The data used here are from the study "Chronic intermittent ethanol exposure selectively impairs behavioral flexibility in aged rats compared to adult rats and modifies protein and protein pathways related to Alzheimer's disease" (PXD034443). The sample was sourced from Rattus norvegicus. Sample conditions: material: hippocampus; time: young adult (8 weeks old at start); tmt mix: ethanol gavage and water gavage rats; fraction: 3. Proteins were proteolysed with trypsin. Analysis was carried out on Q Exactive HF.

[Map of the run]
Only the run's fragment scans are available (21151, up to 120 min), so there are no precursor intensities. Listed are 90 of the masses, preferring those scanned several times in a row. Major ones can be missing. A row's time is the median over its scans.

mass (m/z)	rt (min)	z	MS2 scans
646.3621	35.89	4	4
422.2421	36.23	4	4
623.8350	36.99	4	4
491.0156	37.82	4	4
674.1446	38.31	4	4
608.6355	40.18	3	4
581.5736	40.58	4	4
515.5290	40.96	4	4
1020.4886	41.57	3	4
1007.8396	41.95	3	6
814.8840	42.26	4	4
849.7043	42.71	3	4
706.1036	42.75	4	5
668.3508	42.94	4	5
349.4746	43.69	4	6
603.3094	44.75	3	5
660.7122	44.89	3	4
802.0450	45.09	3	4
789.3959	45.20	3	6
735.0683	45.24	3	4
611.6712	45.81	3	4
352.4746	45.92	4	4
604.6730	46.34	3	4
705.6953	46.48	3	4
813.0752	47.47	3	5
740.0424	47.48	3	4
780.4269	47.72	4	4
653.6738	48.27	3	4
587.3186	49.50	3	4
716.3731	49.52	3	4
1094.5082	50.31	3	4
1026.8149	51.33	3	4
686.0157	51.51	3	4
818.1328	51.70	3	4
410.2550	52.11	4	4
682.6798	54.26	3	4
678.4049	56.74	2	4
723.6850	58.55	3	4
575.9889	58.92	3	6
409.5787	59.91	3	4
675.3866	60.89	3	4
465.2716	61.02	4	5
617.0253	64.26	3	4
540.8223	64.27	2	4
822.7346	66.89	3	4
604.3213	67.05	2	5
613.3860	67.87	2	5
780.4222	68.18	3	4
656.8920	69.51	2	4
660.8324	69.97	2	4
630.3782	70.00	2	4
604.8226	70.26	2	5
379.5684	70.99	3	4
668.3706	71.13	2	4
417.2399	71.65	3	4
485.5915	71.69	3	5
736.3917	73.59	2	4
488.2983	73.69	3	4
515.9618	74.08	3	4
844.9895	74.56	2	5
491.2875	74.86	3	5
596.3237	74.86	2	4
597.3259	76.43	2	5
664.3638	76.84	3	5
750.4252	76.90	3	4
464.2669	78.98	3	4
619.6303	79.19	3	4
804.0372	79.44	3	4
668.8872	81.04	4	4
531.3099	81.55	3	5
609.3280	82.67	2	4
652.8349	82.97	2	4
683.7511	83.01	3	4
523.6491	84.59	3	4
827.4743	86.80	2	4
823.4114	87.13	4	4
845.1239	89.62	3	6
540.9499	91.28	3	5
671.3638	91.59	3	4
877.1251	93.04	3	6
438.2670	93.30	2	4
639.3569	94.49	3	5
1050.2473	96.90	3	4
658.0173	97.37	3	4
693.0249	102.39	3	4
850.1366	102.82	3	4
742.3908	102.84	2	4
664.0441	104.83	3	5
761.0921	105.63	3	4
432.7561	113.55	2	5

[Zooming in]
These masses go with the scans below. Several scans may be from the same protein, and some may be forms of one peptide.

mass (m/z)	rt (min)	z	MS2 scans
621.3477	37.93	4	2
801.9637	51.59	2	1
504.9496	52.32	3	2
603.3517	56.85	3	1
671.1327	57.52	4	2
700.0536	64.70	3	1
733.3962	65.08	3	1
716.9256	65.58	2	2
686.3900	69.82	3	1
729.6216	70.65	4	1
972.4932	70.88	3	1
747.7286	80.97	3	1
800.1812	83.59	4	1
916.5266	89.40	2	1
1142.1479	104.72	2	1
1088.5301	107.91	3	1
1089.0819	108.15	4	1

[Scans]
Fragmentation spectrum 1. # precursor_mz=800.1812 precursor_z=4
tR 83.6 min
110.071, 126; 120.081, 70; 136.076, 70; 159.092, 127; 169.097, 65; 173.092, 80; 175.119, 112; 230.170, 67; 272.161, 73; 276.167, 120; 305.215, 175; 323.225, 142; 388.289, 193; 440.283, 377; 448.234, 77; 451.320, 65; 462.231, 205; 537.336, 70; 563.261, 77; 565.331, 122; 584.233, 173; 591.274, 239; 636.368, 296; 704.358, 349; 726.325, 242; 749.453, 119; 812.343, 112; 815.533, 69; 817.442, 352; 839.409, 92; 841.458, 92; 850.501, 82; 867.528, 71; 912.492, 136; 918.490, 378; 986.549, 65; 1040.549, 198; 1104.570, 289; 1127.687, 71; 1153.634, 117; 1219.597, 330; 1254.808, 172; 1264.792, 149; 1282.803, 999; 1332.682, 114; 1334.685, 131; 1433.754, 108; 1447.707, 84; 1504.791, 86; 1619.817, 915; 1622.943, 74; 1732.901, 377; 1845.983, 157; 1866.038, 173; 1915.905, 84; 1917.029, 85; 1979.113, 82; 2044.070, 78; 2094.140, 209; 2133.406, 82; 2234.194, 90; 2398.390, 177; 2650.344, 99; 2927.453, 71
Top candidate: (tmtpro)-YPALTK(tmtpro)PENQDIDWTLLEGETR (very high)
Ion assignments: 136.076 Y immonium; 159.092 W immonium; 169.097 int. PA; 175.119 y1+; 276.167 y2+; 305.215 whole tag; 440.283 a1+; 462.231 y4+; 537.336 a2+; 565.331 b2+; 584.233 int. PENQD; 591.274 y5+; 636.368 b3+; 704.358 y6+; 749.453 b4+; 815.533 int. PALTK(tmtpro); 817.442 y7+; 850.501 b5+; 918.490 y8+; 1104.570 y9+; 1219.597 y10+; 1254.808 a6+; 1264.792 b6-H2O+; 1282.803 b6+; 1332.682 y11+; 1447.707 y12+; 1622.943 b9+; 1866.038 b11+; 1915.905 y16+; 1979.113 b12+; 2094.140 b13+

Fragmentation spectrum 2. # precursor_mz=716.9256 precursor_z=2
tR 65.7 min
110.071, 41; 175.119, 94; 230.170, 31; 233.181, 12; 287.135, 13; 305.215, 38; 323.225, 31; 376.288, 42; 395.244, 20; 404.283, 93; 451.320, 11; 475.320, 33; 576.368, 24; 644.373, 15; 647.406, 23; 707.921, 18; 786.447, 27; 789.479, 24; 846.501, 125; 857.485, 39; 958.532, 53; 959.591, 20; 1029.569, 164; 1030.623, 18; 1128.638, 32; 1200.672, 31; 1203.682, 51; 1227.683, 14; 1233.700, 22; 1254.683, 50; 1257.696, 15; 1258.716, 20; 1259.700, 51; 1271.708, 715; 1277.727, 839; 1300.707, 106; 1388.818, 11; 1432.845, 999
Top candidate: (tmtpro)-VATAAAGLAVER (very high)
Ion assignments: 175.119 y1+; 287.135 y2-NH3+; 305.215 whole tag; 376.288 a1+; 404.283 b1+; 475.320 b2+; 576.368 b3+; 644.373 y6+; 647.406 b4+; 707.921 prec-H2O++; 786.447 y8+; 789.479 b6+; 846.501 b7+; 857.485 y9+; 958.532 y10+; 959.591 b8+; 1029.569 y11+; 1030.623 b9+; 1432.845 prec+

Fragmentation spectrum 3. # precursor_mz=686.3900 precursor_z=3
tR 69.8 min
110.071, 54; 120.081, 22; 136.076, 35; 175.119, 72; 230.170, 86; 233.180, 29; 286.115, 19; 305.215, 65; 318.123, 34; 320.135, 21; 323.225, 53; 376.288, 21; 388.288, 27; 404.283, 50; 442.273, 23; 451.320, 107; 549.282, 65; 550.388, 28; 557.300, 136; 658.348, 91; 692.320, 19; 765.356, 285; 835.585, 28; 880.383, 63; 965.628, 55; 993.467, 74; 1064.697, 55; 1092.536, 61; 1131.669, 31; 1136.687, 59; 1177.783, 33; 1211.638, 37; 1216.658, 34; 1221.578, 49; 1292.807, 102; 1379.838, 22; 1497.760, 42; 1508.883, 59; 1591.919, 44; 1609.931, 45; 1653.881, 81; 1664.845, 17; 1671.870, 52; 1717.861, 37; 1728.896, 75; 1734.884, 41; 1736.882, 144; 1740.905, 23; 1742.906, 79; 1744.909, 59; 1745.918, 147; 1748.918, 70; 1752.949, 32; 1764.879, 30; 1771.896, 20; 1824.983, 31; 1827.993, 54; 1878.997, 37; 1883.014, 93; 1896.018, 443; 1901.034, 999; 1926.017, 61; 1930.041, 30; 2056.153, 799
Top candidate: (tmtpro)-VK(tmtpro)EVLDSETLC(cam)R (very high)
Ion assignments: 175.119 y1+; 305.215 whole tag; 318.123 y2-NH3+; 376.288 a1+; 404.283 b1+; 549.282 y4+; 765.356 y6+; 880.383 y7+; 965.628 b3+; 993.467 y8+; 1064.697 b4+; 1092.536 y9+; 1177.783 b5+; 1221.578 y10+; 1292.807 b6+; 1379.838 b7+; 1508.883 b8+; 1591.919 b9-H2O+; 1609.931 b9+; 1653.881 y11+

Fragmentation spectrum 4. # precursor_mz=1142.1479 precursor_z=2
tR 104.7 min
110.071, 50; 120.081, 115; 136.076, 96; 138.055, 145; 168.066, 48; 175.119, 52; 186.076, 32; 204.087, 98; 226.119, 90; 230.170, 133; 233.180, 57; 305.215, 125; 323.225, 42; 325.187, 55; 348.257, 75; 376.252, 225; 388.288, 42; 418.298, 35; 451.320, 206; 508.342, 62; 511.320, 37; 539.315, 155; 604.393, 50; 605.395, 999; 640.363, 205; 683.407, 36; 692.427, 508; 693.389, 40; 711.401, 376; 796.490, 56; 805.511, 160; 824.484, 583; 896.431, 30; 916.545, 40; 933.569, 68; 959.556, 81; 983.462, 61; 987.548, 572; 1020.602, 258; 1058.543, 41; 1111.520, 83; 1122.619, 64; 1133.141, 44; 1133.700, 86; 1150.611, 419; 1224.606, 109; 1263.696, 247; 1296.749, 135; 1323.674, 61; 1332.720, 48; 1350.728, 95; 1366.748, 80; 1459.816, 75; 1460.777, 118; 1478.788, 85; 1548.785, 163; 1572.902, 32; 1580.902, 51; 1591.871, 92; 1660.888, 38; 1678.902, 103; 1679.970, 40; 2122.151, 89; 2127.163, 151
Top candidate: (tmtpro)-AYTALYYLSQLSPGK(tmtpro) (very high)
Ion assignments: 136.076 Y immonium; 305.215 whole tag; 348.257 a1+; 376.252 b1+; 451.320 y1+; 508.342 y2+; 511.320 a2+; 539.315 b2+; 605.395 y3+; 640.363 b3+; 683.407 a4+; 692.427 y4+; 693.389 b4-H2O+; 711.401 b4+; 796.490 a5+; 805.511 y5+; 824.484 b5+; 916.545 y6-NH3+; 933.569 y6+; 959.556 a6+; 987.548 b6+; 1020.602 y7+; 1122.619 a7+; 1133.141 prec-H2O++; 1150.611 b7+; 1263.696 b8+; 1296.749 y9+; 1332.720 b9-H2O+; 1350.728 b9+; 1459.816 y10+; 1460.777 b10-H2O+; 1478.788 b10+; 1572.902 y11+; 1591.871 b11+; 1660.888 b12-H2O+; 1678.902 b12+

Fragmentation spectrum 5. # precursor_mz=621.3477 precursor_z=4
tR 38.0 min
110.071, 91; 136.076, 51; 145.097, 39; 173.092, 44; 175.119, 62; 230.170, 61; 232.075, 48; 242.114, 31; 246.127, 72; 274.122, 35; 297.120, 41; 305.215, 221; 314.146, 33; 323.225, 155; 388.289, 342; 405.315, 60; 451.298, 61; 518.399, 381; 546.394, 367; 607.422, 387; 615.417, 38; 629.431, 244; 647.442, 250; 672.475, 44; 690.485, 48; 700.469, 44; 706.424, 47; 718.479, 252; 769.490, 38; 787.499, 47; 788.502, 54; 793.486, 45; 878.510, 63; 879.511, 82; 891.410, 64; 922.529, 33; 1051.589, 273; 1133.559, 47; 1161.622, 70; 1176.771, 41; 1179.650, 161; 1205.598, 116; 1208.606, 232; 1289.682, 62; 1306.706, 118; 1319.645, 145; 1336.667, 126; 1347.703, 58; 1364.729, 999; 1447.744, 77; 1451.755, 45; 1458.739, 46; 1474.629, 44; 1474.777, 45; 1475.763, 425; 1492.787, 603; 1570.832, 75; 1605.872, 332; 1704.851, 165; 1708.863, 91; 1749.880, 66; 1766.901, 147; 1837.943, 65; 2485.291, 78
Top candidate: K(tmtpro)LTAC(cam)LQGQQGAEADK(tmtpro)R (high) or (tmtpro)-KLTAC(cam)LQGQQGAEADK(tmtpro)R (very low)
Ion assignments, assuming the first: 175.119 y1+; 305.215 whole tag; 314.146 int. QGQ; 405.315 a1+; 518.399 a2+; 546.394 b2+; 607.422 y2+; 629.431 b3-H2O+; 647.442 b3+; 690.485 a4+; 700.469 b4-H2O+; 718.479 b4+; 793.486 y4+; 878.510 b5+; 922.529 y5+; 1161.622 y8-NH3+; 1289.682 y9-NH3+; 1306.706 y9+

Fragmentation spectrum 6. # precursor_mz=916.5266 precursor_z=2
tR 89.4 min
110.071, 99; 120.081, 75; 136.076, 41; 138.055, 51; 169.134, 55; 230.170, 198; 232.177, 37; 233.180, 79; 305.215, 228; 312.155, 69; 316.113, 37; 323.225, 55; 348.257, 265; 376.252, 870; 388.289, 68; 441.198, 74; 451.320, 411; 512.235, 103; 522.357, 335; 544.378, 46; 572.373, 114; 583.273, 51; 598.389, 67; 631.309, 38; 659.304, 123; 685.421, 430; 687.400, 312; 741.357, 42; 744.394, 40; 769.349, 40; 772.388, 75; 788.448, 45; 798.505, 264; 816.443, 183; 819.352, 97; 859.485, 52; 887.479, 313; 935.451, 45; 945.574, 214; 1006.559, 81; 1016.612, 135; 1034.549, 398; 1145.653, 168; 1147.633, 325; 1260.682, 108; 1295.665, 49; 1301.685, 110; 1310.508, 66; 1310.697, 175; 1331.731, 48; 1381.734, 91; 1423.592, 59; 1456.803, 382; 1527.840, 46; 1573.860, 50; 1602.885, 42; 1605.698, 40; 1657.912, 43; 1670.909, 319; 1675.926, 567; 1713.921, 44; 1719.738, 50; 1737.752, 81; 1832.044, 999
Top candidate: (tmtpro)-APVDEAFLYAK(tmtpro) (very high)
Ion assignments: 120.081 F immonium; 136.076 Y immonium; 305.215 whole tag; 312.155 int. PVD; 316.113 int. DEA; 348.257 a1+; 376.252 b1+; 441.198 int. PVDE; 451.320 y1+; 512.235 int. PVDEA; 522.357 y2+; 544.378 a3+; 572.373 b3+; 659.304 int. PVDEAF; 685.421 y3+; 687.400 b4+; 788.448 a5+; 798.505 y4+; 816.443 b5+; 859.485 a6+; 887.479 b6+; 945.574 y5+; 1006.559 a7+; 1016.612 y6+; 1034.549 b7+; 1145.653 y7+; 1147.633 b8+; 1260.682 y8+; 1310.697 b9+; 1381.734 b10+; 1456.803 y10+; 1832.044 prec+

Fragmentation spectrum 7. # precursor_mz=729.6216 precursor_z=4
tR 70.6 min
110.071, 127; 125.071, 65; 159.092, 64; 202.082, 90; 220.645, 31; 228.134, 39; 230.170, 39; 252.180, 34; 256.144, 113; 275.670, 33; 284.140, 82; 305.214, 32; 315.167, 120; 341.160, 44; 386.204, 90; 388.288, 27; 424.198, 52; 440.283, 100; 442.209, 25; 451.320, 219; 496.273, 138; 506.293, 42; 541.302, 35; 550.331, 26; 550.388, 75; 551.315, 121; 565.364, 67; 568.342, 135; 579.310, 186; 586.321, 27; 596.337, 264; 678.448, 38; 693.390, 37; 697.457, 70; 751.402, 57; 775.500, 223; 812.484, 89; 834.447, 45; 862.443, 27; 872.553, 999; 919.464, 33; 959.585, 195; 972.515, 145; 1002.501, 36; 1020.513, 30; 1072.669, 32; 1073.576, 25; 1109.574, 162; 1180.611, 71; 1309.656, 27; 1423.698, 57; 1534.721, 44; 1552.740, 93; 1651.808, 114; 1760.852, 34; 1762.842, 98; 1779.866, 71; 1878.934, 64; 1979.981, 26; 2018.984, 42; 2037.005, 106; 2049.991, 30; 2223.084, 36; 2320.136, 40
Top candidate: (tmtpro)-QYPWGTVQVENEAHC(cam)DFVK(tmtpro) (very high)
Ion assignments: 110.071 H immonium; 159.092 W immonium; 228.134 int. VQ; 256.144 int. PW-CO; 284.140 int. PW; 305.214 whole tag; 341.160 int. PWG; 386.204 int. GTVQ; 442.209 int. PWGT; 451.320 y1+; 550.388 y2+; 568.342 a2+; 579.310 b2-NH3+; 596.337 b2+; 693.390 b3+; 697.457 y3+; 812.484 y4+; 862.443 b4-NH3+; 919.464 b5-NH3+; 972.515 y5+; 1020.513 b6-NH3+; 1109.574 y6+; 1180.611 y7+; 1309.656 y8+; 1423.698 y9+; 1534.721 y10-H2O+; 1552.740 y10+; 1651.808 y11+; 1762.842 y12-NH3+; 1779.866 y12+; 1878.934 y13+; 1979.981 y14+; 2018.984 y15-H2O+; 2037.005 y15+; 2223.084 y16+; 2320.136 y17+

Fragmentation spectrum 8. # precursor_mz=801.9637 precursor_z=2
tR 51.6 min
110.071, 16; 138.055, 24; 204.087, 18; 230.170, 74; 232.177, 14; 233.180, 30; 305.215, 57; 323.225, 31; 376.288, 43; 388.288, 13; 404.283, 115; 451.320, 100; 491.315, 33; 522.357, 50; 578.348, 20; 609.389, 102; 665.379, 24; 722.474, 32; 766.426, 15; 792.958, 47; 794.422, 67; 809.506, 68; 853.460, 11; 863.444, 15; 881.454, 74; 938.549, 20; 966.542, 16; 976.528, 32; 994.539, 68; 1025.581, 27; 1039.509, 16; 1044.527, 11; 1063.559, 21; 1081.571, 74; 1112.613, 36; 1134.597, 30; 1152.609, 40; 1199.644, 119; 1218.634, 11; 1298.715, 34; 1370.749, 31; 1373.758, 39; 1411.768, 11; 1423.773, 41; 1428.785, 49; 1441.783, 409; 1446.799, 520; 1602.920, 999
Top candidate: (tmtpro)-VSSSESLSAK(tmtpro) (very high)
Ion assignments: 305.215 whole tag; 376.288 a1+; 404.283 b1+; 451.320 y1+; 491.315 b2+; 522.357 y2+; 578.348 b3+; 609.389 y3+; 665.379 b4+; 722.474 y4+; 766.426 a5+; 792.958 prec-H2O++; 794.422 b5+; 809.506 y5+; 853.460 a6+; 863.444 b6-H2O+; 881.454 b6+; 938.549 y6+; 966.542 a7+; 976.528 b7-H2O+; 994.539 b7+; 1025.581 y7+; 1063.559 b8-H2O+; 1081.571 b8+; 1112.613 y8+; 1134.597 b9-H2O+; 1152.609 b9+; 1199.644 y9+; 1602.920 prec+

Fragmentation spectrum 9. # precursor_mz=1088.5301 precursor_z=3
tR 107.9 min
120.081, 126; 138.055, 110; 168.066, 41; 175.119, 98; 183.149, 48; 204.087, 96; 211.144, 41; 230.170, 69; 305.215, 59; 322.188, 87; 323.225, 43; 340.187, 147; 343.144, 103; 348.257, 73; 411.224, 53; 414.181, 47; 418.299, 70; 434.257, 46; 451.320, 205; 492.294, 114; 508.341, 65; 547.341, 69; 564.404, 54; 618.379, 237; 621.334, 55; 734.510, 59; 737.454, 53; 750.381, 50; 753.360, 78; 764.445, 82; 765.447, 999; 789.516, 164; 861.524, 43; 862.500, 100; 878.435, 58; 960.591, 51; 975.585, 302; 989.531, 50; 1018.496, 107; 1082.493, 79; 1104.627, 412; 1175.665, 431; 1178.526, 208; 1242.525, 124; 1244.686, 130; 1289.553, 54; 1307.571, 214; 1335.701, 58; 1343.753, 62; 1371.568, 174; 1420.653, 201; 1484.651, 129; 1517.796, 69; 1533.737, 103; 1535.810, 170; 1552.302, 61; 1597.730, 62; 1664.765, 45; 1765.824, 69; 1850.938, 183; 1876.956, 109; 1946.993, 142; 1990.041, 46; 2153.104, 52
Top candidate: (tmtpro)-EIAFPIEAC(cam)VTMLLEC(cam)GM(ox)QEEGLFR (very high)
Ion assignments: 120.081 F immonium; 175.119 y1+; 183.149 int. PI-CO; 211.144 int. PI; 305.215 whole tag; 322.188 y2+; 340.187 int. PIE; 411.224 int. PIEA; 434.257 b1+; 492.294 y4+; 547.341 b2+; 618.379 b3+; 621.334 y5+; 737.454 a4+; 750.381 y6+; 765.447 b4+; 862.500 b5+; 878.435 y7+; 975.585 b6+; 1018.496 y9-CH4SO+; 1082.493 y9+; 1104.627 b7+; 1175.665 b8+; 1178.526 y10-CH4SO+; 1242.525 y10+; 1307.571 y11-CH4SO+; 1335.701 b9+; 1371.568 y11+; 1420.653 y12-CH4SO+; 1484.651 y12+; 1517.796 b11-H2O+; 1533.737 y13-CH4SO+; 1535.810 b11+; 1597.730 y13+; 1765.824 y15-CH4SO+

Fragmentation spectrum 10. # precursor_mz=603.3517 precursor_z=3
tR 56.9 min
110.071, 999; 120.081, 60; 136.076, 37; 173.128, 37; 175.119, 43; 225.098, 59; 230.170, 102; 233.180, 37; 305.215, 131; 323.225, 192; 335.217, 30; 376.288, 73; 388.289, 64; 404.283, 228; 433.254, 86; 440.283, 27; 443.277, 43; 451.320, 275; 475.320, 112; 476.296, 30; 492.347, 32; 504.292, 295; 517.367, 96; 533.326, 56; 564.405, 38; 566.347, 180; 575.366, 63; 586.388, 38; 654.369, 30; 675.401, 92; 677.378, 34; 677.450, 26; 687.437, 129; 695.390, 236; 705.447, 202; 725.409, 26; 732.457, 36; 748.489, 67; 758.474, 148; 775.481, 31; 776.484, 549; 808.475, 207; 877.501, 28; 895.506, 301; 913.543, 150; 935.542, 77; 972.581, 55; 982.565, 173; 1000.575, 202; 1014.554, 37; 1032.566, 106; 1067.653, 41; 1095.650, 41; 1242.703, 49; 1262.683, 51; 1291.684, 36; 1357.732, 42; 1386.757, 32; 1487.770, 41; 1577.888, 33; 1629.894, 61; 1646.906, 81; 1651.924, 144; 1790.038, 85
Top candidate: (tmtpro)-VISTAHSLEDK(tmtpro) (very high)
Ion assignments: 110.071 H immonium; 225.098 int. HS; 305.215 whole tag; 376.288 a1+; 404.283 b1+; 451.320 y1+; 517.367 b2+; 566.347 y2+; 586.388 b3-H2O+; 677.378 y3-H2O+; 677.450 a4+; 687.437 b4-H2O+; 695.390 y3+; 705.447 b4+; 748.489 a5+; 758.474 b5-H2O+; 776.484 b5+; 808.475 y4+; 877.501 y5-H2O+; 895.506 y5+; 913.543 b6+; 972.581 a7+; 982.565 b7-H2O+; 1000.575 b7+; 1014.554 y6-H2O+; 1032.566 y6+; 1095.650 b8-H2O+; 1242.703 b9+; 1291.684 y9+; 1357.732 b10+; 1386.757 y10-H2O+

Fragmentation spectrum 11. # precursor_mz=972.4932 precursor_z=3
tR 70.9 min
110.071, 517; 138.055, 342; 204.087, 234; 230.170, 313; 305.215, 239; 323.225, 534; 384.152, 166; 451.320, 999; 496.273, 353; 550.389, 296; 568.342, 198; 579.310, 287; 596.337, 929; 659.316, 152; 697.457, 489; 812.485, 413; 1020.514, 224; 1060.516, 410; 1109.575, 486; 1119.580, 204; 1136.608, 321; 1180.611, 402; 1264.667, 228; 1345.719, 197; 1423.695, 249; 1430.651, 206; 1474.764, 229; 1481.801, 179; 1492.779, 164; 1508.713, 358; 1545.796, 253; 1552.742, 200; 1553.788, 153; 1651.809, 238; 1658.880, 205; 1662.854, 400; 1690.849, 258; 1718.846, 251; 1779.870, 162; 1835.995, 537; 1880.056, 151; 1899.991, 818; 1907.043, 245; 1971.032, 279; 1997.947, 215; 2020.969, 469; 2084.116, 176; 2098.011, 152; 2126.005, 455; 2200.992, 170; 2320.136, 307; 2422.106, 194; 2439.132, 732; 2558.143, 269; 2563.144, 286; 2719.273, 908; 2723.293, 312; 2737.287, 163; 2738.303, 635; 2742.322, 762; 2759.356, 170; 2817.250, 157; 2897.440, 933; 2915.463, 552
Same neutral mass as scan 7, in a different charge state and at about the same time. The peaks in common include that scan's y4+, y6+, y7+, y9+, y10+, y11+, y12+ and y17+.
Top candidate: (tmtpro)-QYPWGTVQVENEAHC(cam)DFVK(tmtpro) (very high)
Ion assignments: 110.071 H immonium; 305.215 whole tag; 451.320 y1+; 550.389 y2+; 568.342 a2+; 579.310 b2-NH3+; 596.337 b2+; 697.457 y3+; 812.485 y4+; 1020.514 b6-NH3+; 1109.575 y6+; 1119.580 b7-NH3+; 1136.608 b7+; 1180.611 y7+; 1264.667 b8+; 1345.719 b9-H2O+; 1423.695 y9+; 1474.764 b10-H2O+; 1492.779 b10+; 1552.742 y10+; 1651.809 y11+; 1718.846 b12-NH3+; 1779.870 y12+; 2200.992 b16-H2O+; 2320.136 y17+; 2915.463 prec+

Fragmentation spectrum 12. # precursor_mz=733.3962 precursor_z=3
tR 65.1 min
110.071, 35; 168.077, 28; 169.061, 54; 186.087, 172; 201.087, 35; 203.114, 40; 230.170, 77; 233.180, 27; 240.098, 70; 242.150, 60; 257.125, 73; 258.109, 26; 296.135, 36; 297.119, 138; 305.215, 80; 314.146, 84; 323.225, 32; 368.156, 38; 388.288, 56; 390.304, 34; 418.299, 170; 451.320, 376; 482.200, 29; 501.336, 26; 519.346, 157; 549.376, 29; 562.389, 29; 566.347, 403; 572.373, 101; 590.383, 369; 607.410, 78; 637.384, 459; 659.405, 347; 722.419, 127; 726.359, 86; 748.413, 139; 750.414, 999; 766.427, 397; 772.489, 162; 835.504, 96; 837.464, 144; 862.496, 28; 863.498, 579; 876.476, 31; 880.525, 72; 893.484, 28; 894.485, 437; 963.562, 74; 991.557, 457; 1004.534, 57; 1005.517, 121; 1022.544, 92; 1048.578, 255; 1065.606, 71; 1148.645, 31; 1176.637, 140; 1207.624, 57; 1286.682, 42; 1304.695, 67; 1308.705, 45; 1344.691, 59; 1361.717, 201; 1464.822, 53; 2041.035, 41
Top candidate: (tmtpro)-LTAC(cam)LQGQQGAEADK(tmtpro) (very high)
Ion assignments: 186.087 int. QG; 201.087 int. AE; 240.098 int. GAE-H2O; 242.150 int. LQ; 257.125 int. QQ; 258.109 int. GAE; 305.215 whole tag; 314.146 int. QGQ; 390.304 a1+; 418.299 b1+; 451.320 y1+; 501.336 b2-H2O+; 519.346 b2+; 562.389 a3+; 566.347 y2+; 572.373 b3-H2O+; 590.383 b3+; 637.384 y3+; 722.419 a4+; 748.413 y4-H2O+; 750.414 b4+; 766.427 y4+; 835.504 a5+; 837.464 y5+; 863.498 b5+; 876.476 y6-H2O+; 894.485 y6+; 963.562 a6+; 991.557 b6+; 1004.534 y7-H2O+; 1005.517 y7-NH3+; 1022.544 y7+; 1048.578 b7+; 1148.645 a8+; 1176.637 b8+; 1207.624 y9+; 1286.682 b9-H2O+; 1304.695 b9+; 1344.691 b10-NH3+; 1361.717 b10+

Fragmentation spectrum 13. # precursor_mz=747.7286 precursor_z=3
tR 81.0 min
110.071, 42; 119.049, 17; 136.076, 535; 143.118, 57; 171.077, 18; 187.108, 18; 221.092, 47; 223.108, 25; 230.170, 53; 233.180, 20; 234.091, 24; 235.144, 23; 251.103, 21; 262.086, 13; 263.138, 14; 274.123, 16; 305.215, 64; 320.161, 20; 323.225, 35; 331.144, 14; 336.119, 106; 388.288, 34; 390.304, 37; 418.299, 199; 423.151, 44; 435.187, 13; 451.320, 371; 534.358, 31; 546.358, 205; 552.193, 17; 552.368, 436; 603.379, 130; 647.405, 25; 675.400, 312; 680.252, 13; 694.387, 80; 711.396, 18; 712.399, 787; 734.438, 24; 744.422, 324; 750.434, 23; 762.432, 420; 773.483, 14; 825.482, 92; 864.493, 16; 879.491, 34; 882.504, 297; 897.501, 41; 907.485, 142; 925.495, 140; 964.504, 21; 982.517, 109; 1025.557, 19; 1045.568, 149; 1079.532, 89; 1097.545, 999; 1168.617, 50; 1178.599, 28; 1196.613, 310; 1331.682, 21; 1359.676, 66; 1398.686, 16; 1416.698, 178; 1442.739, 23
Top candidate: (tmtpro)-IQESYGDVYGIC(cam)TK(tmtpro) (very high)
Ion assignments: 136.076 Y immonium; 221.092 int. YG; 223.108 int. SY-CO; 234.091 int. C(cam)T-CO; 235.144 int. VY-CO; 251.103 int. SY; 262.086 int. C(cam)T; 263.138 int. VY; 274.123 int. IC(cam); 305.215 whole tag; 320.161 int. VYG; 331.144 int. GIC(cam); 336.119 int. YGD; 390.304 a1+; 418.299 b1+; 423.151 int. SYGD; 435.187 int. YGDV; 451.320 y1+; 534.358 y2-H2O+; 546.358 b2+; 552.368 y2+; 647.405 a3+; 675.400 b3+; 694.387 y3-H2O+; 712.399 y3+; 734.438 a4+; 744.422 b4-H2O+; 762.432 b4+; 825.482 y4+; 864.493 y5-H2O+; 882.504 y5+; 897.501 a5+; 907.485 b5-H2O+; 925.495 b5+; 964.504 b6-H2O+; 982.517 b6+; 1045.568 y6+; 1079.532 b7-H2O+; 1097.545 b7+; 1168.617 a8+; 1178.599 b8-H2O+; 1196.613 b8+; 1331.682 a9+; 1359.676 b9+; 1398.686 b10-H2O+; 1416.698 b10+

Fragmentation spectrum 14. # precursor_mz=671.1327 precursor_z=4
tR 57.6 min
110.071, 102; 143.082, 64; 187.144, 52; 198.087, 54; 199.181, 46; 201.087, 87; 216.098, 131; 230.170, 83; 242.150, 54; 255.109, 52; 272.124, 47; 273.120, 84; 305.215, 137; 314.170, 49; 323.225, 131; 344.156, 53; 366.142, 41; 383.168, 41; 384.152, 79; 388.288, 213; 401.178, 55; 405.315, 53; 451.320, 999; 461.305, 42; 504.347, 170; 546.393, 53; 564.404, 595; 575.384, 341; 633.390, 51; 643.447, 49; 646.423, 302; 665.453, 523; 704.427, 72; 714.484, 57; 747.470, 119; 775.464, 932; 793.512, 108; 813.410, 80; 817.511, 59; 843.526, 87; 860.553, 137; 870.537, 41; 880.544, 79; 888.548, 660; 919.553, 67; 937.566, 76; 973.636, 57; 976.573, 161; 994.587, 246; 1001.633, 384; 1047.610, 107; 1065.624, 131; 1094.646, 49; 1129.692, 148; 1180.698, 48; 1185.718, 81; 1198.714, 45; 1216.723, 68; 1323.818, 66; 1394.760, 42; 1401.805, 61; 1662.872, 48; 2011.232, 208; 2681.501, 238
Top candidate: K(tmtpro)AAAELLQSQGSQAGGSQTLK(tmtpro) (very high)
Ion assignments: 143.082 int. AA; 198.087 int. QS-H2O; 201.087 int. AE; 216.098 int. QS; 242.150 int. LQ; 255.109 int. SQG-H2O; 272.124 int. AAE; 273.120 int. SQG; 305.215 whole tag; 314.170 int. AEL; 344.156 int. QSQ; 401.178 int. QSQG; 405.315 a1+; 451.320 y1+; 504.347 b2+; 546.393 y2-H2O+; 564.404 y2+; 575.384 b3+; 646.423 b4+; 665.453 y3+; 747.470 a5+; 775.464 b5+; 793.512 y4+; 860.553 a6+; 870.537 b6-H2O+; 880.544 y5+; 888.548 b6+; 919.553 y6-H2O+; 937.566 y6+; 973.636 a7+; 976.573 y7-H2O+; 994.587 y7+; 1001.633 b7+; 1047.610 y8-H2O+; 1065.624 y8+; 1129.692 b8+; 1198.714 b9-H2O+; 1216.723 b9+; 1401.805 b11+; 1662.872 y14-H2O+; 2681.501 prec+

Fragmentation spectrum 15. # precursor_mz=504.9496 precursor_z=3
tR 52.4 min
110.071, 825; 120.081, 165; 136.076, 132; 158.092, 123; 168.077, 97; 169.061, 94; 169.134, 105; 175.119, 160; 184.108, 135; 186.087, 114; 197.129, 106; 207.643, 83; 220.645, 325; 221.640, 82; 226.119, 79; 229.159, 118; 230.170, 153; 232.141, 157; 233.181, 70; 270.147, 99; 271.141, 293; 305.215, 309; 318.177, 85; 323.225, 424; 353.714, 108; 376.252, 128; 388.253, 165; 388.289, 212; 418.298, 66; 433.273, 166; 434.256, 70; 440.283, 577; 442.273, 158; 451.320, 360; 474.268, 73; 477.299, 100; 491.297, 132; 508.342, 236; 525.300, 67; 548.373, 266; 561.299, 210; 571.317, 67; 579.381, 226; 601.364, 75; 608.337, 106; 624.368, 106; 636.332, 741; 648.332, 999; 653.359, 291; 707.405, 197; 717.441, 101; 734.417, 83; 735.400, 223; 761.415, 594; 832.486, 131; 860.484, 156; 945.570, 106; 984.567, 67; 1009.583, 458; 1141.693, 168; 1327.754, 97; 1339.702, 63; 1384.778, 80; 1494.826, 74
Top candidate: (tmtpro)-QGYVLSSIEGR (very high)
Ion assignments: 136.076 Y immonium; 158.092 y1-NH3+; 175.119 y1+; 232.141 y2+; 305.215 whole tag; 433.273 b1+; 474.268 y4+; 561.299 y5+; 636.332 b3-NH3+; 648.332 y6+; 653.359 b3+; 734.417 b4-H2O+; 735.400 b4-NH3+; 761.415 y7+; 860.484 y8+

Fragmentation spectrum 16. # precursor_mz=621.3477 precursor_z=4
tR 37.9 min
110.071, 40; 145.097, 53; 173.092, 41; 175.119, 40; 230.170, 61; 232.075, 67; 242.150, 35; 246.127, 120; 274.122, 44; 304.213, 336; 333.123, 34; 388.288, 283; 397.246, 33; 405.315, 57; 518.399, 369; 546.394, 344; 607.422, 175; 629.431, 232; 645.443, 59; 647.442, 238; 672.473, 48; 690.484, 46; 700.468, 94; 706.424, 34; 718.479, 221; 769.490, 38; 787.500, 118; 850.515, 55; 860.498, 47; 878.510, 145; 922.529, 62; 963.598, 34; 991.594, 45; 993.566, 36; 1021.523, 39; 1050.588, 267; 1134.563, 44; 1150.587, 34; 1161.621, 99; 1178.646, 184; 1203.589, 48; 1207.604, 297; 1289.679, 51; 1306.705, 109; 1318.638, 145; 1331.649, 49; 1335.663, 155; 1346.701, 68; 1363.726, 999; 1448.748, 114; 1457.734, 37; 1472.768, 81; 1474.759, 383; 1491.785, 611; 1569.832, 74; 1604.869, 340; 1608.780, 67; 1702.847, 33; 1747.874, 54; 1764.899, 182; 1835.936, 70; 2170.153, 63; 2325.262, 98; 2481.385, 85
The same precursor as scan 5 and at about the same time. A modification may sit on another residue here, which would move the fragments between the two sites. Shared peaks include scan 5's b2+, b3+, b4+, b5+, y1+, y2+, y5+ and y9+.
Top candidate: (tmtpro)-KLTAC(cam)LQGQQGAEADK(tmtpro)R (moderate) or K(tmtpro)LTAC(cam)LQGQQGAEADK(tmtpro)R (very low)
Ion assignments, assuming the first: 145.097 int. TA-CO; 173.092 int. TA; 175.119 y1+; 232.075 int. AC(cam); 242.150 int. LQ; 246.127 int. C(cam)L-CO; 274.122 int. C(cam)L; 304.213 y2++; 333.123 int. TAC(cam); 397.246 y4++; 405.315 a1+; 518.399 a2+; 546.394 b2+; 607.422 y2+; 629.431 b3-H2O+; 647.442 b3+; 690.484 a4+; 700.468 b4-H2O+; 718.479 b4+; 850.515 a5+; 860.498 b5-H2O+; 878.510 b5+; 922.529 y5+; 963.598 a6+; 991.594 b6+; 993.566 y6+; 1050.588 y7+; 1161.621 y8-NH3+; 1178.646 y8+; 1289.679 y9-NH3+; 1306.705 y9+; 1346.701 y10-NH3+; 1363.726 y10+; 1474.759 y11-NH3+; 1491.785 y11+; 1604.869 y12+; 1747.874 y13-NH3+; 1764.899 y13+; 1835.936 y14+

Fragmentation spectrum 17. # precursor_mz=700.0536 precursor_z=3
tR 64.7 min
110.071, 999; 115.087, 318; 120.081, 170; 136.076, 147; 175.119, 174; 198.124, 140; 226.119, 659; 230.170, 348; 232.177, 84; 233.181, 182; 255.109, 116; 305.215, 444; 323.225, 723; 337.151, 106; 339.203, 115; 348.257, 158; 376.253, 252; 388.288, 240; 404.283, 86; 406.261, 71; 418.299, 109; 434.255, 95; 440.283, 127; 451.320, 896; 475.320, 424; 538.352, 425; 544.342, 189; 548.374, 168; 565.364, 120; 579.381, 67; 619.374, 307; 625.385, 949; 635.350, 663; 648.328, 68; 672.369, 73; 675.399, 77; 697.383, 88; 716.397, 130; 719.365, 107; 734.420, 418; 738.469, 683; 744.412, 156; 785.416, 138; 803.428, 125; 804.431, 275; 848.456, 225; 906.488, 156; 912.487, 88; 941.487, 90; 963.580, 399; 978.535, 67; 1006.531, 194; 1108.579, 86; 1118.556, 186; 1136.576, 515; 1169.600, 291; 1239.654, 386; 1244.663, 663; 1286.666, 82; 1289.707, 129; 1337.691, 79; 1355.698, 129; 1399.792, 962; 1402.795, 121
Top candidate: (tmtpro)-AVC(cam)VNGTEPQLSSK(tmtpro) (very high)
Ion assignments: 305.215 whole tag; 339.203 int. PQL; 348.257 a1+; 376.253 b1+; 451.320 y1+; 475.320 b2+; 538.352 y2+; 625.385 y3+; 635.350 b3+; 734.420 b4+; 738.469 y4+; 848.456 b5+; 963.580 y6+; 978.535 a7+; 1006.531 b7+; 1118.556 b8-NH3+

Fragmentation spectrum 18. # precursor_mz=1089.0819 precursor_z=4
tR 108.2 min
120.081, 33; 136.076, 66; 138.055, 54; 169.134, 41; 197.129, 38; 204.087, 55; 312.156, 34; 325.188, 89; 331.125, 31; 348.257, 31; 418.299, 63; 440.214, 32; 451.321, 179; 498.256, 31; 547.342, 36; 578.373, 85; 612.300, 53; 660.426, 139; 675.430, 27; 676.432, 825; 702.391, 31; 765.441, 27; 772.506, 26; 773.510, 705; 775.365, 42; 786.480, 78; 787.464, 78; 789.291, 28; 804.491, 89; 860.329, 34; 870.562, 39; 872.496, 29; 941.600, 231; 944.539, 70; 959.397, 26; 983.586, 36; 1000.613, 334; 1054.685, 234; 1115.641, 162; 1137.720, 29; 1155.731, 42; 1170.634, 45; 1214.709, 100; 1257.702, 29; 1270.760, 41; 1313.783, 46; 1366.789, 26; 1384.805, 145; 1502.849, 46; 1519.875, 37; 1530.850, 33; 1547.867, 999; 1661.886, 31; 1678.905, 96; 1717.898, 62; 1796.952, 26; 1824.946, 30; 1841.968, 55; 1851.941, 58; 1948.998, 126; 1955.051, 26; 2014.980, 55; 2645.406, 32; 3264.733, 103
Top candidate: (tmtpro)-IELLPALTDNYMYLIIDEDTQEAAVVDPVQPQK(tmtpro) (very high)
Ion assignments: 136.076 Y immonium; 169.134 int. PV-CO; 197.129 int. PV; 312.156 int. VDP; 325.188 int. PVQ; 331.125 int. TDN; 418.299 b1+; 440.214 int. DPVQ; 451.321 y1+; 498.256 int. PALTD; 547.342 b2+; 612.300 int. PALTDN; 660.426 b3+; 676.432 y3+; 773.510 b4+; 786.480 y4-H2O+; 787.464 y4-NH3+; 804.491 y4+; 870.562 b5+; 941.600 b6+; 983.586 y6-NH3+; 1000.613 y6+; 1054.685 b7+; 1115.641 y7+; 1137.720 b8-H2O+; 1155.731 b8+; 1214.709 y8+; 1270.760 b9+; 1313.783 y9+; 1366.789 b10-H2O+; 1384.805 b10+; 1519.875 a11+; 1530.850 b11-NH3+; 1547.867 b11+; 1661.886 b12-NH3+; 1678.905 b12+; 1824.946 b13-NH3+; 1841.968 b13+; 1955.051 b14+

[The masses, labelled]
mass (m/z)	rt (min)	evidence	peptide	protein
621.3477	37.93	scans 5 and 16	K(tmtpro)LTAC(cam)LQGQQGAEADK(tmtpro)R (site uncertain)	Arhgap44
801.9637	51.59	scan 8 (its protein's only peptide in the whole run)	(tmtpro)-VSSSESLSAK(tmtpro)	Kndc1 (rests on one peptide)
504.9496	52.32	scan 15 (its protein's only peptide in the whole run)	(tmtpro)-QGYVLSSIEGR	Bub3 (rests on one peptide)
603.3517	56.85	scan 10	(tmtpro)-VISTAHSLEDK(tmtpro)	Cryzl1
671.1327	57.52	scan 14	K(tmtpro)AAAELLQSQGSQAGGSQTLK(tmtpro)	Septin6
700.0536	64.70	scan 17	(tmtpro)-AVC(cam)VNGTEPQLSSK(tmtpro)	Stk11
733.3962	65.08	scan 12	(tmtpro)-LTAC(cam)LQGQQGAEADK(tmtpro)	Arhgap44
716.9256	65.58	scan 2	(tmtpro)-VATAAAGLAVER	Syt7 (or a close relative)
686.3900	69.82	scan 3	(tmtpro)-VK(tmtpro)EVLDSETLC(cam)R	Stk11
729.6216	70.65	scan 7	(tmtpro)-QYPWGTVQVENEAHC(cam)DFVK(tmtpro)	Septin6
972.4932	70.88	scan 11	(tmtpro)-QYPWGTVQVENEAHC(cam)DFVK(tmtpro)	Septin6
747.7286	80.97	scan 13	(tmtpro)-IQESYGDVYGIC(cam)TK(tmtpro)	Atp2b1
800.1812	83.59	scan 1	(tmtpro)-YPALTK(tmtpro)PENQDIDWTLLEGETR	Pls3
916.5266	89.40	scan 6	(tmtpro)-APVDEAFLYAK(tmtpro)	Xpnpep3
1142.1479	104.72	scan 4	(tmtpro)-AYTALYYLSQLSPGK(tmtpro)	Cryzl1
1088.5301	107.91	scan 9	(tmtpro)-EIAFPIEAC(cam)VTMLLEC(cam)GM(ox)QEEGLFR	Arhgap44
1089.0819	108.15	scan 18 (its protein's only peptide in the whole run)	(tmtpro)-IELLPALTDNYMYLIIDEDTQEAAVVDPVQPQK(tmtpro)	Hagh (rests on one peptide)

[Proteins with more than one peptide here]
- Scans 3 and 17: 2 peptides of Serine/threonine-protein kinase STK11 (Stk11, D4AE59). These scans cover residues 63-74 and 392-405 of its 436 residues.
- Scans 4 and 10: 2 peptides of Crystallin zeta like 1 (Cryzl1, Q5XI39). These scans cover residues 132-146 and 172-182 of its 348 residues.
- Scans 5, 9, 12 and 16: 3 peptides of Rho GTPase-activating protein 44 (Arhgap44, F1LQX4). These scans cover residues 49-65 and 267-291 of its 814 residues.
- Scans 7, 11 and 14: 2 peptides of Septin (Septin6, A0A8I6AA08). These scans cover residues 255-273 and 400-420 of its 448 residues.